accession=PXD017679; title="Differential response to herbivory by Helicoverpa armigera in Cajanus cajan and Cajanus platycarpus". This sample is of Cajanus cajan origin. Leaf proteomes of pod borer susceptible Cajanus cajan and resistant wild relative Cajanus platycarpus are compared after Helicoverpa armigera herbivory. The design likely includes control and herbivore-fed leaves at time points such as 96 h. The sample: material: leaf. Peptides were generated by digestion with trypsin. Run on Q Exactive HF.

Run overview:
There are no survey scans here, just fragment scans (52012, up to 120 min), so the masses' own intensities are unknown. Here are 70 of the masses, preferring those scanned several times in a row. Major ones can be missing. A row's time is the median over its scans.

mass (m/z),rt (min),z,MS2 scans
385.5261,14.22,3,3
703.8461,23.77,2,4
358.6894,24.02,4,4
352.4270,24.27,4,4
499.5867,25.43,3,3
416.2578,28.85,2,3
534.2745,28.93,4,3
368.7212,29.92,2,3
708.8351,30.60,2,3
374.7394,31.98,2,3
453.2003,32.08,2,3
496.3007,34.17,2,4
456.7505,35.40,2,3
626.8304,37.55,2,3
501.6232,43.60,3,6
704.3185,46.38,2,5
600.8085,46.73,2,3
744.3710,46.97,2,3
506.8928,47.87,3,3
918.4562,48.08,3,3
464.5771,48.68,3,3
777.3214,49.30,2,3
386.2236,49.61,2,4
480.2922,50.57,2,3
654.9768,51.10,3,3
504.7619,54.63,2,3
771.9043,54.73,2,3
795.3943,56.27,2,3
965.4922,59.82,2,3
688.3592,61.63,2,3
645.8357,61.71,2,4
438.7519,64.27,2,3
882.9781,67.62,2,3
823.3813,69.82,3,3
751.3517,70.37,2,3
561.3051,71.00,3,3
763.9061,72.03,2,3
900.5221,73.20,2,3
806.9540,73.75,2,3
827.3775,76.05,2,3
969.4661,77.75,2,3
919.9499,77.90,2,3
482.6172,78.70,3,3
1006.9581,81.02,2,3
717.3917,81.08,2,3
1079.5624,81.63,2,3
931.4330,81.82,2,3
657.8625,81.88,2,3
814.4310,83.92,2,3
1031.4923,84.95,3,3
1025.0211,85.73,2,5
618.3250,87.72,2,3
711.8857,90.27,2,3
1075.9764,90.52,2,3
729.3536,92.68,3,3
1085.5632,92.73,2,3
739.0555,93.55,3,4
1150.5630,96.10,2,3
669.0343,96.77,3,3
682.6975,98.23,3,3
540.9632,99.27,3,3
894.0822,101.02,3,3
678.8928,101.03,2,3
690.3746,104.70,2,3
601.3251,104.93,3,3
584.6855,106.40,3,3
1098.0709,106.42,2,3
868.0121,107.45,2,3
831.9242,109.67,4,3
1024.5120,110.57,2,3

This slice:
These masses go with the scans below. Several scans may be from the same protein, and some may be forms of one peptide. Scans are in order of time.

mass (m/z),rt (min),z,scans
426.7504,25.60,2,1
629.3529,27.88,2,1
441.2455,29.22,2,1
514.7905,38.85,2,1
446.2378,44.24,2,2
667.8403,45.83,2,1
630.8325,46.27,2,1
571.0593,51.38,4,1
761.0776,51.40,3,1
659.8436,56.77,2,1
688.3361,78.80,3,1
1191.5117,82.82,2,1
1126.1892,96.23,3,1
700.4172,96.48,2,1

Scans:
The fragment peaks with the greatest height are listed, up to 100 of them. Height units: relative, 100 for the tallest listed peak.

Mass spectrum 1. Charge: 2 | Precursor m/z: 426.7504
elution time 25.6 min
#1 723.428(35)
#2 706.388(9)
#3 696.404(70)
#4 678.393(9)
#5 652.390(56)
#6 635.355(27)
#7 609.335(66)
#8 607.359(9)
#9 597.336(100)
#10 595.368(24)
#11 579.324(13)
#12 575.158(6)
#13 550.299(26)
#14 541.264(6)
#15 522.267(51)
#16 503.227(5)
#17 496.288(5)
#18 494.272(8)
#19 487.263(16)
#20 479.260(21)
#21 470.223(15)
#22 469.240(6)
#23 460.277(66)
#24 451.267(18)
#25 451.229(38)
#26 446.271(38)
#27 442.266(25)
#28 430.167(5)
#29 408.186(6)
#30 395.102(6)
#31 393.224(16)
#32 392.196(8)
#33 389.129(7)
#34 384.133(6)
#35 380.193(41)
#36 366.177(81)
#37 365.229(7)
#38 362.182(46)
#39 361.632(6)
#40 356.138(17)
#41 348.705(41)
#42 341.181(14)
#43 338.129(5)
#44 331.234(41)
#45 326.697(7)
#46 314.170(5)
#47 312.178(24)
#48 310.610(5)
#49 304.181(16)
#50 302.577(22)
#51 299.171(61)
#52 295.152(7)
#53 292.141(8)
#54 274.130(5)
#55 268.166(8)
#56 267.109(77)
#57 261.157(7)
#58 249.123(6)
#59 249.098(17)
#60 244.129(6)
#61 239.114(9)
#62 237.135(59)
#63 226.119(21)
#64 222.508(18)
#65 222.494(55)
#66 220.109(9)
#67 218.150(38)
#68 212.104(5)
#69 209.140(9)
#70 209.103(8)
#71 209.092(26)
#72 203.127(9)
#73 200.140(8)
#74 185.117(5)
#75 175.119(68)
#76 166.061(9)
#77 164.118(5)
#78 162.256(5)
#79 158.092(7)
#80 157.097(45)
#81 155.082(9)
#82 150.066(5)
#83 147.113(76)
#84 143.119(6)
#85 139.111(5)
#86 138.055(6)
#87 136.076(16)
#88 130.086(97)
Peptide: GVVHELAK
Estimated confidence: almost certain, 99%
Assignments:
- 130.086: y1-NH3
- 147.113: y1
- 157.097: b2
- 200.140: y2-H2O
- 218.150: y2
- 299.171: y5++
- 314.170: internal-ELA
- 331.234: y3
- 348.705: y6++
- 362.182: internal-HEL-H2O
- 365.229: a4
- 366.177: internal-VHE
- 380.193: internal-HEL
- 393.224: b4
- 442.266: y4-H2O
- 451.229: internal-HELA
- 460.277: y4
- 479.260: internal-VHEL
- 494.272: a5
- 522.267: b5
- 579.324: y5-H2O
- 597.336: y5
- 607.359: a6
- 635.355: b6
- 678.393: y6-H2O
- 696.404: y6
- 706.388: b7

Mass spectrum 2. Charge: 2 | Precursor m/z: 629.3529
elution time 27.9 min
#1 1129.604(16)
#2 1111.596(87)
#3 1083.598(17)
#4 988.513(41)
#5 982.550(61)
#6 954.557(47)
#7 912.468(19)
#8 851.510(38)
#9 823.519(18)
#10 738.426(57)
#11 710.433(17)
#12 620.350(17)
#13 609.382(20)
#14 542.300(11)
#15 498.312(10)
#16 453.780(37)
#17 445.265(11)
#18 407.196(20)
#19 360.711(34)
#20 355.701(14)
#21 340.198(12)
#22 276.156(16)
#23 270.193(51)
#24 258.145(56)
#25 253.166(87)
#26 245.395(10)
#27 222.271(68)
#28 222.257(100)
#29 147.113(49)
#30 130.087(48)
Peptide: IRPNKELMEK
Estimated confidence: almost certain, 99%
Assignments:
- 130.087: y1-NH3
- 147.113: y1
- 253.166: b2-NH3
- 258.145: y2-H2O
- 270.193: b2
- 276.156: y2
- 340.198: internal-PNK
- 360.711: b6-H2O++
- 407.196: y3
- 609.382: b5
- 620.350: p-H2O++
- 710.433: a6
- 738.426: b6
- 823.519: a7
- 851.510: b7
- 954.557: a8
- 982.550: b8
- 988.513: y8
- 1083.598: a9
- 1111.596: b9

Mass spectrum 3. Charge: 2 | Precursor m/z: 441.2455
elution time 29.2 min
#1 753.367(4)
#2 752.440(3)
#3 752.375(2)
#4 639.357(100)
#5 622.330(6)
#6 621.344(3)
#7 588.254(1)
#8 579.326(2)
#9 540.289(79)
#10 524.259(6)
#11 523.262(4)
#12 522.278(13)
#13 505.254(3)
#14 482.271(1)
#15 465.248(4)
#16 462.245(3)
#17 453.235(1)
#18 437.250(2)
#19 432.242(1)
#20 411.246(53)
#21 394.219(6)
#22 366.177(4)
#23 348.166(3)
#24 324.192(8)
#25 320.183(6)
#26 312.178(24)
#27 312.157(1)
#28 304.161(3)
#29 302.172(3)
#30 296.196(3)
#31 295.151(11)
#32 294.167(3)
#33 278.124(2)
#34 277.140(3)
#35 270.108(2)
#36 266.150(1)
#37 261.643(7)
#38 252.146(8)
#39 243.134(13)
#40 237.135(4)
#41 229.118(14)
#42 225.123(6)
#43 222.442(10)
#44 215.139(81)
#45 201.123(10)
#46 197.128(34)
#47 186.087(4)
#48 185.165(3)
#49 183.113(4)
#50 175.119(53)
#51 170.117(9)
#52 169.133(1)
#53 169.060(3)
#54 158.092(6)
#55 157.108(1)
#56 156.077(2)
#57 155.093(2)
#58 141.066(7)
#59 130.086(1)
Peptide: EIVEVHR
Estimated confidence: almost certain, 99%
Assignments:
- 157.108: y1-H2O
- 158.092: y1-NH3
- 175.119: y1
- 201.123: internal-VE-CO
- 215.139: a2
- 225.123: b2-H2O
- 229.118: internal-VE
- 237.135: internal-VH
- 243.134: b2
- 261.643: y4-H2O++
- 294.167: y2-H2O
- 295.151: y2-NH3
- 312.178: y2
- 320.183: y5++
- 324.192: b3-H2O
- 348.166: internal-EVH-H2O
- 366.177: internal-EVH
- 394.219: y3-NH3
- 411.246: y3
- 432.242: p-H2O++
- 453.235: b4-H2O
- 465.248: internal-VEVH
- 522.278: y4-H2O
- 523.262: y4-NH3
- 540.289: y4
- 621.344: y5-H2O
- 622.330: y5-NH3
- 639.357: y5
- 752.440: y6

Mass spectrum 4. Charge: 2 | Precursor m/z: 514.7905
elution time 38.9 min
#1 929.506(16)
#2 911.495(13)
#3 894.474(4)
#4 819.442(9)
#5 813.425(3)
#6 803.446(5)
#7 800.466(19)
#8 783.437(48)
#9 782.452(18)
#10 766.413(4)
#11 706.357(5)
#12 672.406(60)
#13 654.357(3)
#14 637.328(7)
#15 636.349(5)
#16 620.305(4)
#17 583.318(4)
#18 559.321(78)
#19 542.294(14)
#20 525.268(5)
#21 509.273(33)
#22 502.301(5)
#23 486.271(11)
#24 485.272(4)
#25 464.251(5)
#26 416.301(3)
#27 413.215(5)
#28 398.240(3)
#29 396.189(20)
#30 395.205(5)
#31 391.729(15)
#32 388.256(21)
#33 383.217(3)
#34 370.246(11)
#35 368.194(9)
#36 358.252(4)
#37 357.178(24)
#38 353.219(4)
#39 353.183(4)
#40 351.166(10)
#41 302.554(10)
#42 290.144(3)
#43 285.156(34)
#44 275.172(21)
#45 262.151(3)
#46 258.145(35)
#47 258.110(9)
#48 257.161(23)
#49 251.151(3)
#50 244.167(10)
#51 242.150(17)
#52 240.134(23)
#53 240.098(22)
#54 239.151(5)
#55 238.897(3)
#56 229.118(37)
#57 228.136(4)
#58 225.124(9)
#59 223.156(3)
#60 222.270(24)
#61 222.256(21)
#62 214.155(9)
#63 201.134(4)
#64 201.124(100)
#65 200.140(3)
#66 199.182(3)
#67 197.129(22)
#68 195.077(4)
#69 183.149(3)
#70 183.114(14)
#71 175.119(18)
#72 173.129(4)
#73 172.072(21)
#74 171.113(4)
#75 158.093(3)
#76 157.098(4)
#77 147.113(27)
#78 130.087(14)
Peptide: VEQLGNLQK
Estimated confidence: almost certain, 99%
Assignments:
- 130.087: y1-NH3
- 147.113: y1
- 171.113: internal-LG
- 172.072: internal-GN
- 200.140: internal-NL-CO
- 201.124: a2
- 214.155: internal-QL-CO
- 228.136: internal-NL
- 229.118: b2
- 240.098: internal-EQ-H2O
- 242.150: internal-QL
- 257.161: y2-H2O
- 258.110: internal-EQ
- 258.145: y2-NH3
- 275.172: y2
- 285.156: internal-LGN
- 357.178: b3
- 370.246: y3-H2O
- 388.256: y3
- 398.240: internal-LGNL
- 413.215: internal-QLGN
- 485.272: y4-NH3
- 502.301: y4
- 509.273: b5-H2O
- 542.294: y5-NH3
- 559.321: y5
- 672.406: y6
- 783.437: y7-NH3
- 800.466: y7
- 911.495: y8-H2O
- 929.506: y8

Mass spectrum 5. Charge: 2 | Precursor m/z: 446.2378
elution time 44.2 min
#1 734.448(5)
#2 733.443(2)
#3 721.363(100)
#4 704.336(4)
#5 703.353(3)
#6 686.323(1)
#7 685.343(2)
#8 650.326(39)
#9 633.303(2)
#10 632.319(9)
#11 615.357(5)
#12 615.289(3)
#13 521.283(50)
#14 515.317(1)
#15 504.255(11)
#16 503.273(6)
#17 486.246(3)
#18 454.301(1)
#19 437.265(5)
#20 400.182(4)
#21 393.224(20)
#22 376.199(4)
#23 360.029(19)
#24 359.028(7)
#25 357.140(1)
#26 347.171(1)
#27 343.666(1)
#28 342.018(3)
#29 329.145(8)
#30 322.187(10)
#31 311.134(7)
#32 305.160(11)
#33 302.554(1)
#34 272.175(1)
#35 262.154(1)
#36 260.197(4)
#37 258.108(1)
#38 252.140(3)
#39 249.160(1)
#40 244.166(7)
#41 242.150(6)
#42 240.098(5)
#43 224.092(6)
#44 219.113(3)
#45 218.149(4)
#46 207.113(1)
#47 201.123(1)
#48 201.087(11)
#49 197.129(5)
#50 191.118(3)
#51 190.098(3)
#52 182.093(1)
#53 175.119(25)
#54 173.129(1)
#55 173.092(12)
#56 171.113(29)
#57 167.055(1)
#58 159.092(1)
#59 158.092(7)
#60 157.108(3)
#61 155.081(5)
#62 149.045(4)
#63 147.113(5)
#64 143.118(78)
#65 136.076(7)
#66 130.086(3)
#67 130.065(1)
Peptide: GLAEQAFR
Estimated confidence: almost certain, 99%
Assignments:
- 143.118: a2
- 157.108: y1-H2O
- 158.092: y1-NH3
- 171.113: b2
- 173.092: internal-AE-CO
- 175.119: y1
- 191.118: internal-AF-CO
- 201.087: internal-AE
- 219.113: internal-AF
- 240.098: internal-EQ-H2O
- 242.150: b3
- 258.108: internal-EQ
- 305.160: y2-NH3
- 311.134: internal-AEQ-H2O
- 322.187: y2
- 329.145: internal-AEQ
- 347.171: internal-QAF
- 376.199: y3-NH3
- 393.224: y3
- 400.182: internal-AEQA
- 503.273: y4-H2O
- 504.255: y4-NH3
- 521.283: y4
- 632.319: y5-H2O
- 633.303: y5-NH3
- 650.326: y5
- 703.353: y6-H2O
- 704.336: y6-NH3
- 721.363: y6

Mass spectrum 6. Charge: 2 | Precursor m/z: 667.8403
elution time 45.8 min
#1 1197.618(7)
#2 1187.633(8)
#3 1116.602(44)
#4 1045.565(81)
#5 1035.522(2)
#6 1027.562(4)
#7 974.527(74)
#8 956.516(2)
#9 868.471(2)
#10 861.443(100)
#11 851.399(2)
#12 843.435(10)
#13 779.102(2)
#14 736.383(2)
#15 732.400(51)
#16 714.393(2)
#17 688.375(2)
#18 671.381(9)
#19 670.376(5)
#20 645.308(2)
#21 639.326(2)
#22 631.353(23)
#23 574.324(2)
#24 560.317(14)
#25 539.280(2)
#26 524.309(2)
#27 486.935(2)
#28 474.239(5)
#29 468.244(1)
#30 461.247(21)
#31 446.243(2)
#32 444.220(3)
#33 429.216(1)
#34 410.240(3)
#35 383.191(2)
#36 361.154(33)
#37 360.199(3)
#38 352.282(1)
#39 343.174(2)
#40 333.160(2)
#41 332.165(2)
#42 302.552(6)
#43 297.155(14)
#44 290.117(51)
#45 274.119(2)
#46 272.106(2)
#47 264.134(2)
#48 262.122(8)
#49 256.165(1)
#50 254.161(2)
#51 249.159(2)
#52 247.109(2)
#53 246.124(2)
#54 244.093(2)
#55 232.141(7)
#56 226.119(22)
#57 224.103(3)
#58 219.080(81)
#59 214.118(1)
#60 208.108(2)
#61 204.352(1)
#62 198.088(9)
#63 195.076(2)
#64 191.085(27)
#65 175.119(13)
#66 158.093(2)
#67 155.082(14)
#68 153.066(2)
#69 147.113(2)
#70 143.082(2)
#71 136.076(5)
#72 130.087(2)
Peptide: M(+15.99)AAAIETAVTQGR
Estimated confidence: almost certain, 99%
Assignments:
- 143.082: internal-AA
- 155.082: b2-CH4SO
- 158.093: y1-NH3
- 175.119: y1
- 191.085: a2
- 214.118: internal-AAA
- 219.080: b2
- 226.119: b3-CH4SO
- 232.141: y2
- 256.165: internal-AAI
- 262.122: a3
- 272.106: b3-H2O
- 290.117: b3
- 297.155: b4-CH4SO
- 333.160: a4
- 343.174: y3-NH3
- 360.199: y3
- 361.154: b4
- 410.240: b5-CH4SO
- 444.220: y4-NH3
- 446.243: a5
- 461.247: y4
- 474.239: b5
- 539.280: b6-CH4SO
- 560.317: y5
- 631.353: y6
- 714.393: y7-H2O
- 732.400: y7
- 843.435: y8-H2O
- 861.443: y8
- 956.516: y9-H2O
- 974.527: y9
- 1027.562: y10-H2O
- 1045.565: y10
- 1116.602: y11
- 1187.633: y12

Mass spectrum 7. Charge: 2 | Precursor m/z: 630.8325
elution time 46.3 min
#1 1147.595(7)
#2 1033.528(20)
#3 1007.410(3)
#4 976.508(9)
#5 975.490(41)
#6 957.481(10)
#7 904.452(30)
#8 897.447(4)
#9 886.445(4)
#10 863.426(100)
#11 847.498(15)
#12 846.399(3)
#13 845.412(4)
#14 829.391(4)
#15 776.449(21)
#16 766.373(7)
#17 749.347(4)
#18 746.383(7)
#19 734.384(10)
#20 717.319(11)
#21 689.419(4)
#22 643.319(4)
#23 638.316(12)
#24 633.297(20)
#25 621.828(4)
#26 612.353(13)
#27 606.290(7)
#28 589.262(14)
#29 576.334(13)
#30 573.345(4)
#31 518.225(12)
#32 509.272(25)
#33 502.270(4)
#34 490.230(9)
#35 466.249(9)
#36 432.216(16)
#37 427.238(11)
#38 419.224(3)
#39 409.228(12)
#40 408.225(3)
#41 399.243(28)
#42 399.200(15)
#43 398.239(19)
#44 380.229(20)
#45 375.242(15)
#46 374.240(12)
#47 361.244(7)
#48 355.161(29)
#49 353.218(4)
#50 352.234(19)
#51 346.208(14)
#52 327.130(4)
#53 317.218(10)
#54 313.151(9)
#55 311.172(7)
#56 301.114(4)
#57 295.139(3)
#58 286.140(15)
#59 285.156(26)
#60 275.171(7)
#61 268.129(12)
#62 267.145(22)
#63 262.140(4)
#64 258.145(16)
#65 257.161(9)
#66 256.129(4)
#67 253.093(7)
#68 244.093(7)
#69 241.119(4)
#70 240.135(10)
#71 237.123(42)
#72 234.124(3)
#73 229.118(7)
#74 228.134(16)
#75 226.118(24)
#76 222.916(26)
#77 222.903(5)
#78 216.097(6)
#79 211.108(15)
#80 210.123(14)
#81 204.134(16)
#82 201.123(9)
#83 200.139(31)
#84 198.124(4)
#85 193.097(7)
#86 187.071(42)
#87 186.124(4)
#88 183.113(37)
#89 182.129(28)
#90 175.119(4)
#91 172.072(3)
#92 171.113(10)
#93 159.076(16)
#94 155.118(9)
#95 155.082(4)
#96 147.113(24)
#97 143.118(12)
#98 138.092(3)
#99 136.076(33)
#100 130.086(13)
Peptide: QVGLPQEYAQK
Estimated confidence: almost certain, 99%
Assignments:
- 130.086: y1-NH3
- 136.076: immonium Y
- 147.113: y1
- 200.139: a2
- 210.123: b2-H2O
- 211.108: b2-NH3
- 228.134: b2
- 257.161: a3
- 258.145: y2-NH3
- 267.145: b3-H2O
- 268.129: b3-NH3
- 275.171: y2
- 285.156: b3
- 346.208: y3
- 355.161: internal-PQE
- 380.229: b4-H2O
- 398.239: b4
- 432.216: y7++
- 509.272: y4
- 518.225: internal-PQEY
- 589.262: internal-PQEYA
- 621.828: p-H2O++
- 638.316: y5
- 717.319: internal-PQEYAQ
- 734.384: b7-H2O
- 749.347: y6-NH3
- 766.373: y6
- 845.412: y7-H2O
- 846.399: y7-NH3
- 863.426: y7
- 897.447: b8-H2O
- 976.508: y8
- 1033.528: y9

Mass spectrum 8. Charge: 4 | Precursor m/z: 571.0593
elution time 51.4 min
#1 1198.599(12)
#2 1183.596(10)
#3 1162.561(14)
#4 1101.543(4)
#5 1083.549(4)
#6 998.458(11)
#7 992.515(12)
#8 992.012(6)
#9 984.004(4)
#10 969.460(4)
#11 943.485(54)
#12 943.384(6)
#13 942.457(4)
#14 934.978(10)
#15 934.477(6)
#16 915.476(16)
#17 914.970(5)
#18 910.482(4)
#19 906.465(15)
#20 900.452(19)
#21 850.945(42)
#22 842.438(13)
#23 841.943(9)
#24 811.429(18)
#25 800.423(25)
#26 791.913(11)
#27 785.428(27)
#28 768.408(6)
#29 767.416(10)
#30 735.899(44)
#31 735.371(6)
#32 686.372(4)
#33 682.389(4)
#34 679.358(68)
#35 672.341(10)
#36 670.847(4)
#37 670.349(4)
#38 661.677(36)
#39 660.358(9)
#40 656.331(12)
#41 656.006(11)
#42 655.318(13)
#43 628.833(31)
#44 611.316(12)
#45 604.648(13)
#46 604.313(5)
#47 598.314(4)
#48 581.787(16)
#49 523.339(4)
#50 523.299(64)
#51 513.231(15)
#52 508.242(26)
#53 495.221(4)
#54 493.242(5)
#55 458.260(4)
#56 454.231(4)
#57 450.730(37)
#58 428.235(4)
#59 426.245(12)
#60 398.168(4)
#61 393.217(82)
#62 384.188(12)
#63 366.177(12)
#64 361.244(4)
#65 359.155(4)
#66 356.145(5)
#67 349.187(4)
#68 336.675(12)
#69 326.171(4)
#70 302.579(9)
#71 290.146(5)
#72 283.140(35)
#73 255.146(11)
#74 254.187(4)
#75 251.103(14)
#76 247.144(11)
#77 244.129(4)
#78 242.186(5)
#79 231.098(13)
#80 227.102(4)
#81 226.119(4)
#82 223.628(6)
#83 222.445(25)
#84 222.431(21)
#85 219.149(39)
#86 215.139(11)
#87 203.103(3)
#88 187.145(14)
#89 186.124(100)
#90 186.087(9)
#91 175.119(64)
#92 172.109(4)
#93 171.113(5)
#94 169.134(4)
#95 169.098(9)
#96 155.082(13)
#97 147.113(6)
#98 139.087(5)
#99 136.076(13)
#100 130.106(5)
Peptide: LGKPGQTEITLKDDLPERDR
Estimated confidence: almost certain, 99%
Assignments:
- 155.082: internal-PG
- 171.113: b2
- 175.119: y1
- 186.087: internal-GQ
- 186.124: internal-GK
- 187.145: internal-IT-CO
- 203.103: internal-TE-CO
- 215.139: internal-IT
- 223.628: y3++
- 227.102: internal-PE
- 231.098: internal-TE
- 242.186: internal-LK
- 244.129: internal-KD
- 283.140: internal-PGQ
- 290.146: y2
- 326.171: internal-DLP
- 336.675: y5++
- 359.155: internal-QTE
- 384.188: internal-PGQT
- 393.217: y6++
- 428.235: y3-H2O
- 450.730: y7++
- 458.260: internal-TLKD
- 508.242: y8++
- 513.231: internal-PGQTE
- 628.833: y10++
- 655.318: y5-NH3
- 661.677: y17+++
- 670.349: y11-H2O++
- 670.847: y11-NH3++
- 672.341: y5
- 679.358: y11++
- 682.389: b7
- 735.899: y12++
- 767.416: y6-H2O
- 785.428: y6
- 791.913: y13-NH3++
- 800.423: y13++
- 811.429: b8
- 841.943: y14-H2O++
- 842.438: y14-NH3++
- 850.945: y14++
- 900.452: y7
- 906.465: y15-NH3++
- 914.970: y15++
- 934.477: y16-H2O++
- 934.978: y16-NH3++
- 943.485: y16++
- 992.012: y17++
- 992.515: y17++ isotope
- 998.458: y8-NH3

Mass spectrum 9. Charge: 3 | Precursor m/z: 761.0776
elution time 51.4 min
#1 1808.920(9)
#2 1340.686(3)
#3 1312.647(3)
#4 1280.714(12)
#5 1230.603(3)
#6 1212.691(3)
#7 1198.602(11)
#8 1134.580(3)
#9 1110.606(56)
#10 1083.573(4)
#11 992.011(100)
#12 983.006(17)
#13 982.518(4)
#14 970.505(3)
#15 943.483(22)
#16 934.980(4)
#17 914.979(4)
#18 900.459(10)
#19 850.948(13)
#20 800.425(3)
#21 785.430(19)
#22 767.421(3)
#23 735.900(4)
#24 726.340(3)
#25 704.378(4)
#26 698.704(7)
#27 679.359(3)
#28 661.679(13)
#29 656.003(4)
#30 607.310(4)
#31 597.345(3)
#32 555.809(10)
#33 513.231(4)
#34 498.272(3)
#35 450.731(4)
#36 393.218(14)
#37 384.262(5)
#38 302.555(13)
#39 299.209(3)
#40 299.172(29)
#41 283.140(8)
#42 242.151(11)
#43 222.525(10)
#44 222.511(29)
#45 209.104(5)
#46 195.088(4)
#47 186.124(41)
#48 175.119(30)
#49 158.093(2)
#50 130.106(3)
Same neutral mass as scan 8, at another charge and at about the same time. The peaks in common include that scan's y11++, y12++, y13++, y14++, y15++, y16++, y17++ and y17+++.
Peptide: LGKPGQTEITLKDDLPERDR
Estimated confidence: almost certain, 99%
Assignments:
- 158.093: y1-NH3
- 175.119: y1
- 186.124: internal-GK
- 283.140: internal-PGQ
- 299.209: b3
- 393.218: y6++
- 450.731: y7++
- 513.231: internal-PGQTE
- 661.679: y17+++
- 679.359: y11++
- 704.378: y18+++
- 735.900: y12++
- 767.421: y6-H2O
- 785.430: y6
- 800.425: y13++
- 850.948: y14++
- 900.459: y7
- 914.979: y15++
- 934.980: y16-NH3++
- 943.483: y16++
- 983.006: y17-H2O++
- 992.011: y17++
- 1340.686: y11-NH3
Looks chimeric with: IQGIPHLRPAEYK (2+, m/z 761.43): b2 242.151, b3 299.172, y5 607.310, y9 1110.606, b11 1212.691, y11 1280.714

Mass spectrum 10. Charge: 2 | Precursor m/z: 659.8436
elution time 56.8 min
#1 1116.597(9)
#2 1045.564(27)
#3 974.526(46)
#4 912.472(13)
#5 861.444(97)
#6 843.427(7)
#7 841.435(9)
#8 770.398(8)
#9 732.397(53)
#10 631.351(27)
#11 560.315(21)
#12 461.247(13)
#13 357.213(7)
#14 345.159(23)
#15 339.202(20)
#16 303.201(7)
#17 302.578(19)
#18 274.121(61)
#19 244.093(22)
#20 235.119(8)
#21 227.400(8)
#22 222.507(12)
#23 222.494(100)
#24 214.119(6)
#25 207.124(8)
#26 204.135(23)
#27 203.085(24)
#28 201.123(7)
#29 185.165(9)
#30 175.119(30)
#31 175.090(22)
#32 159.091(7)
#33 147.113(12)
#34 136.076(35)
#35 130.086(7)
Against scan 6, this peptide measures about 15.99 Da lighter. The peaks in common include scan 6's y4, y5, y6, y7, y8, y9, y10 and y11. Moved by the same mass: that scan's b2 to 203.085, b3 to 274.121, b4 to 345.159.
Peptide: MAAAIETAVTQGR
Estimated confidence: almost certain, 99%
Assignments:
- 175.090: a2
- 175.119: y1
- 201.123: internal-VT
- 203.085: b2
- 214.119: internal-AAA
- 274.121: b3
- 345.159: b4
- 461.247: y4
- 560.315: y5
- 631.351: y6
- 732.397: y7
- 843.427: y8-H2O
- 861.444: y8
- 974.526: y9
- 1045.564: y10
- 1116.597: y11

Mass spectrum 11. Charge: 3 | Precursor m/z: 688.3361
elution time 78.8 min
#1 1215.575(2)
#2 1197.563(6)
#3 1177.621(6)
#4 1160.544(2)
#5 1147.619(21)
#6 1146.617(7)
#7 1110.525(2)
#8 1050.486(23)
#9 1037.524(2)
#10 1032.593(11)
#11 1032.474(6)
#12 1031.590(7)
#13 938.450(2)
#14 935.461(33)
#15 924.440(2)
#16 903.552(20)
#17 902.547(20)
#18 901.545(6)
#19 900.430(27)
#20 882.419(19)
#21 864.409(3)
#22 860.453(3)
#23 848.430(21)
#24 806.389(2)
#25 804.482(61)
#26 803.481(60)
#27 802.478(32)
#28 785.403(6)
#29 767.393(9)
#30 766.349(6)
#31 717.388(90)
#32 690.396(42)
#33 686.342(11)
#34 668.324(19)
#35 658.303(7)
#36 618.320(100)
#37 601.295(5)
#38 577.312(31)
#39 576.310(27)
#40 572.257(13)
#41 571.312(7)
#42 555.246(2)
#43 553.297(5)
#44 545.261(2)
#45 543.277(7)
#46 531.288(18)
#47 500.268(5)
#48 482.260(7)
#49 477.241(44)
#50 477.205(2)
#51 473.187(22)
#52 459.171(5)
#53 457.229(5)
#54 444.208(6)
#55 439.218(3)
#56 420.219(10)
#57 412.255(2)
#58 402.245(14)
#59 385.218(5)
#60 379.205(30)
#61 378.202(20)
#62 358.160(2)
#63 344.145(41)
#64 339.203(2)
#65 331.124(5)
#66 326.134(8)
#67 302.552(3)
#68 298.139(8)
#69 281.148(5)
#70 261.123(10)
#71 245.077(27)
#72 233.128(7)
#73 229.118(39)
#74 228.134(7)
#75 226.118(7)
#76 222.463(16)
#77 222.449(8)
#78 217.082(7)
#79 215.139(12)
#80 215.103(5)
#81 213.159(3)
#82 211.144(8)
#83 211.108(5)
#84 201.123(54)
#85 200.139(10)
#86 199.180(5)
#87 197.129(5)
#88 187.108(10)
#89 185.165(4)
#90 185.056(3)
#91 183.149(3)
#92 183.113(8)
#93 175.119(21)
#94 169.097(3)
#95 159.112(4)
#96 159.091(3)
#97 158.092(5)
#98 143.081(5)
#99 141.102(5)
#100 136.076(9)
Peptide: ELKEADVDLDSMVSENLR
Estimated confidence: almost certain, 99%
Assignments:
- 158.092: y1-NH3
- 175.119: y1
- 215.139: a2
- 331.124: internal-SEN
- 385.218: y3-NH3
- 402.245: y3
- 444.208: internal-KEAD
- 482.260: b4-H2O
- 500.268: b4
- 531.288: y4
- 553.297: b5-H2O
- 571.312: b5
- 601.295: y5-NH3
- 618.320: y5
- 668.324: b6-H2O
- 717.388: y6
- 767.393: b7-H2O
- 785.403: b7
- 848.430: y7
- 882.419: b8-H2O
- 900.430: b8
- 935.461: y8
- 1032.474: y9-H2O
- 1050.486: y9
- 1110.525: b10-H2O
- 1197.563: b11-H2O
- 1215.575: b11
Looks chimeric with: DLDEVILVGGSTR (2+, m/z 687.37): b2 229.118, b3 344.145, y4 420.219, b4 473.187, y5 477.241, b5 572.257, y6 576.310, y8 802.478, y9 901.545

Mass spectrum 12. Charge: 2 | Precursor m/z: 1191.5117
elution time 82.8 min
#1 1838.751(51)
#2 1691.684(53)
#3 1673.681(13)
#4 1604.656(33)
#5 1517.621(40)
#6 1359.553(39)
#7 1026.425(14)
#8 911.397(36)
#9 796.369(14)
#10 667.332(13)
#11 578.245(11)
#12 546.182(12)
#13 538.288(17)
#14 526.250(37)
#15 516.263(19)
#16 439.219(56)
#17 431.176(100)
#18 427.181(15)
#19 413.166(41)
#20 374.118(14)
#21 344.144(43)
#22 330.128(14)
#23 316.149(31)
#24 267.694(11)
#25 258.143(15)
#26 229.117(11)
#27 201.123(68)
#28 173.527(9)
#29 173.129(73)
Peptide: TVDDIFSSGTGEFDDEEVYEK
Estimated confidence: almost certain, 99%
Assignments:
- 173.129: a2
- 201.123: b2
- 229.117: internal-DI
- 258.143: y2-H2O
- 316.149: b3
- 330.128: internal-VDD
- 344.144: internal-DDI
- 374.118: internal-DEE
- 413.166: b4-H2O
- 431.176: b4
- 439.219: y3
- 526.250: b5-H2O
- 538.288: y4
- 667.332: y5
- 796.369: y6
- 911.397: y7
- 1026.425: y8
- 1359.553: y11
- 1517.621: y13
- 1604.656: y14
- 1673.681: y15-H2O
- 1691.684: y15
- 1838.751: y16

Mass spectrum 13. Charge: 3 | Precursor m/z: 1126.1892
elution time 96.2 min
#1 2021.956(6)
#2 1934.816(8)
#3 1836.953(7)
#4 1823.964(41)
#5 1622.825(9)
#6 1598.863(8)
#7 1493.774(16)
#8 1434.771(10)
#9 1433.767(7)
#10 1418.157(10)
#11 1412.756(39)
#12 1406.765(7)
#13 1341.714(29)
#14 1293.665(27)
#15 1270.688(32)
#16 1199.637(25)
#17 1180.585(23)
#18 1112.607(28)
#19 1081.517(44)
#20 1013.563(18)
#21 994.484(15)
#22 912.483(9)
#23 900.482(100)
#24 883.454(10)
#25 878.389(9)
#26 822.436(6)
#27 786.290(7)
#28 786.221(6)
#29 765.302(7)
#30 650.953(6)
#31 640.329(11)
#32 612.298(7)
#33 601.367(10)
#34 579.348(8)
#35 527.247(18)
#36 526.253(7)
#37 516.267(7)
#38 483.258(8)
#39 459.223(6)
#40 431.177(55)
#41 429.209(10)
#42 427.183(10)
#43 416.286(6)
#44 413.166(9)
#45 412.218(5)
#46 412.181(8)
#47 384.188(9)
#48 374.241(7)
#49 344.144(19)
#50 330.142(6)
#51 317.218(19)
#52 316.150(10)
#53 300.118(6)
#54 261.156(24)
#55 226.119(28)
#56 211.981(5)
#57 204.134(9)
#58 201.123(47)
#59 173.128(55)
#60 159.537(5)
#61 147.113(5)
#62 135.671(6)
Compared with scan 12, this peptide measures about 994.54 Da heavier. The peaks in common include that scan's b2, b3 and b4. Shifted by that mass: scan 12's y3 to 1433.767 (y12 here).
Peptide: TVDDIFSSGTGEFDDEEVYEKIPSDLNINK
Estimated confidence: highly likely, 90%
Assignments:
- 147.113: y1
- 173.128: a2
- 201.123: b2
- 261.156: y2
- 300.118: internal-PSD
- 316.150: b3
- 344.144: internal-DDI
- 374.241: y3
- 413.166: b4-H2O
- 431.177: b4
- 526.253: b5-H2O
- 527.247: internal-PSDLN
- 601.367: y5
- 640.329: internal-PSDLNI
- 822.436: y14-H2O++
- 883.454: y8-NH3
- 900.482: y8
- 1013.563: y9
- 1433.767: y12
- 1434.771: y12 isotope

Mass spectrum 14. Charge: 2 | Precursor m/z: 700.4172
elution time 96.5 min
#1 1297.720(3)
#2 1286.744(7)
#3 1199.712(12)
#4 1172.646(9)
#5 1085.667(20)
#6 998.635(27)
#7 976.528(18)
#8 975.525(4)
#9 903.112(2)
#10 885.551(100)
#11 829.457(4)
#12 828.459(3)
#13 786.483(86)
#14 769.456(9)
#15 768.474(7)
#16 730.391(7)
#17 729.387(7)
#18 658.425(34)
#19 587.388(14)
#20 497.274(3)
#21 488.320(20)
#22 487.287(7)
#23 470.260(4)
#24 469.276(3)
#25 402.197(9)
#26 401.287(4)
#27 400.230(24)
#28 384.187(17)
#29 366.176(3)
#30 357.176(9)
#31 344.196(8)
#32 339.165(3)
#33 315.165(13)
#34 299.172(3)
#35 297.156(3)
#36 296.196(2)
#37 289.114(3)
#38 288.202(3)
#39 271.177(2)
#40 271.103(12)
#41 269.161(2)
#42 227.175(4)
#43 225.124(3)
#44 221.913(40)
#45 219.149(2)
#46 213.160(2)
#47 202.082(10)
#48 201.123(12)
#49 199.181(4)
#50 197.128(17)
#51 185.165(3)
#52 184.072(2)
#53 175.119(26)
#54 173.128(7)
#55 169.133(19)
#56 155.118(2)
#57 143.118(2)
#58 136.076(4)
Peptide: LSNSLVQAVSLLR
Estimated confidence: almost certain, 99%
Assignments:
- 173.128: a2
- 175.119: y1
- 184.072: internal-SN-H2O
- 185.165: internal-LV-CO
- 199.181: internal-LL-CO
- 201.123: b2
- 202.082: internal-SN
- 213.160: internal-LV
- 227.175: internal-LL
- 271.103: internal-SNS-H2O
- 271.177: y2-NH3
- 288.202: y2
- 289.114: internal-SNS
- 297.156: b3-H2O
- 299.172: internal-VQA
- 315.165: b3
- 384.187: b4-H2O
- 401.287: y3
- 402.197: b4
- 488.320: y4
- 497.274: b5-H2O
- 587.388: y5
- 658.425: y6
- 768.474: y7-H2O
- 769.456: y7-NH3
- 786.483: y7
- 885.551: y8
- 998.635: y9
- 1085.667: y10
- 1199.712: y11
- 1286.744: y12

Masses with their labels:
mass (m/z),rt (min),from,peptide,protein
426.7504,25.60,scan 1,GVVHELAK,"Protein TIC110, chloroplastic (A0A151U0Y1)"
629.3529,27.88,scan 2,IRPNKELMEK,"Protein TIC110, chloroplastic (A0A151U0Y1)"
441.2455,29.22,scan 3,EIVEVHR,"Protein TIC110, chloroplastic (A0A151U0Y1)"
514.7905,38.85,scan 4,VEQLGNLQK,"Protein TIC110, chloroplastic (A0A151U0Y1)"
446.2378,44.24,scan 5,GLAEQAFR,"Protein TIC110, chloroplastic (A0A151U0Y1)"
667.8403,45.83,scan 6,M(+15.99)AAAIETAVTQGR,"Protein TIC110, chloroplastic (A0A151U0Y1)"
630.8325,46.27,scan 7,QVGLPQEYAQK,"Protein TIC110, chloroplastic (A0A151U0Y1)"
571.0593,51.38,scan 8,LGKPGQTEITLKDDLPERDR,"Protein TIC110, chloroplastic (A0A151U0Y1)"
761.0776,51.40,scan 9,LGKPGQTEITLKDDLPERDR,"Protein TIC110, chloroplastic (A0A151U0Y1)"
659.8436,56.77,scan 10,MAAAIETAVTQGR,"Protein TIC110, chloroplastic (A0A151U0Y1)"
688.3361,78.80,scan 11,ELKEADVDLDSMVSENLR,"Protein TIC110, chloroplastic (A0A151U0Y1)"
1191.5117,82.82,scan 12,TVDDIFSSGTGEFDDEEVYEK,"Protein TIC110, chloroplastic (A0A151U0Y1)"
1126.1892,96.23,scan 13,TVDDIFSSGTGEFDDEEVYEKIPSDLNINK,"Protein TIC110, chloroplastic (A0A151U0Y1)"
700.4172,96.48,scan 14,LSNSLVQAVSLLR,"Protein TIC110, chloroplastic (A0A151U0Y1)"

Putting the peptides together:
- Scans 1, 2, 3, 4, 5, 6, 7, 8, 9, 10, 11, 12, 13 and 14: 12 peptides of Protein TIC110, chloroplastic (KK1_005562, A0A151U0Y1). These scans cover residues 674-703, 753-767, 784-803, 813-825, 833-850, 857-886, 891-898 and 901-913 of its 1000 residues.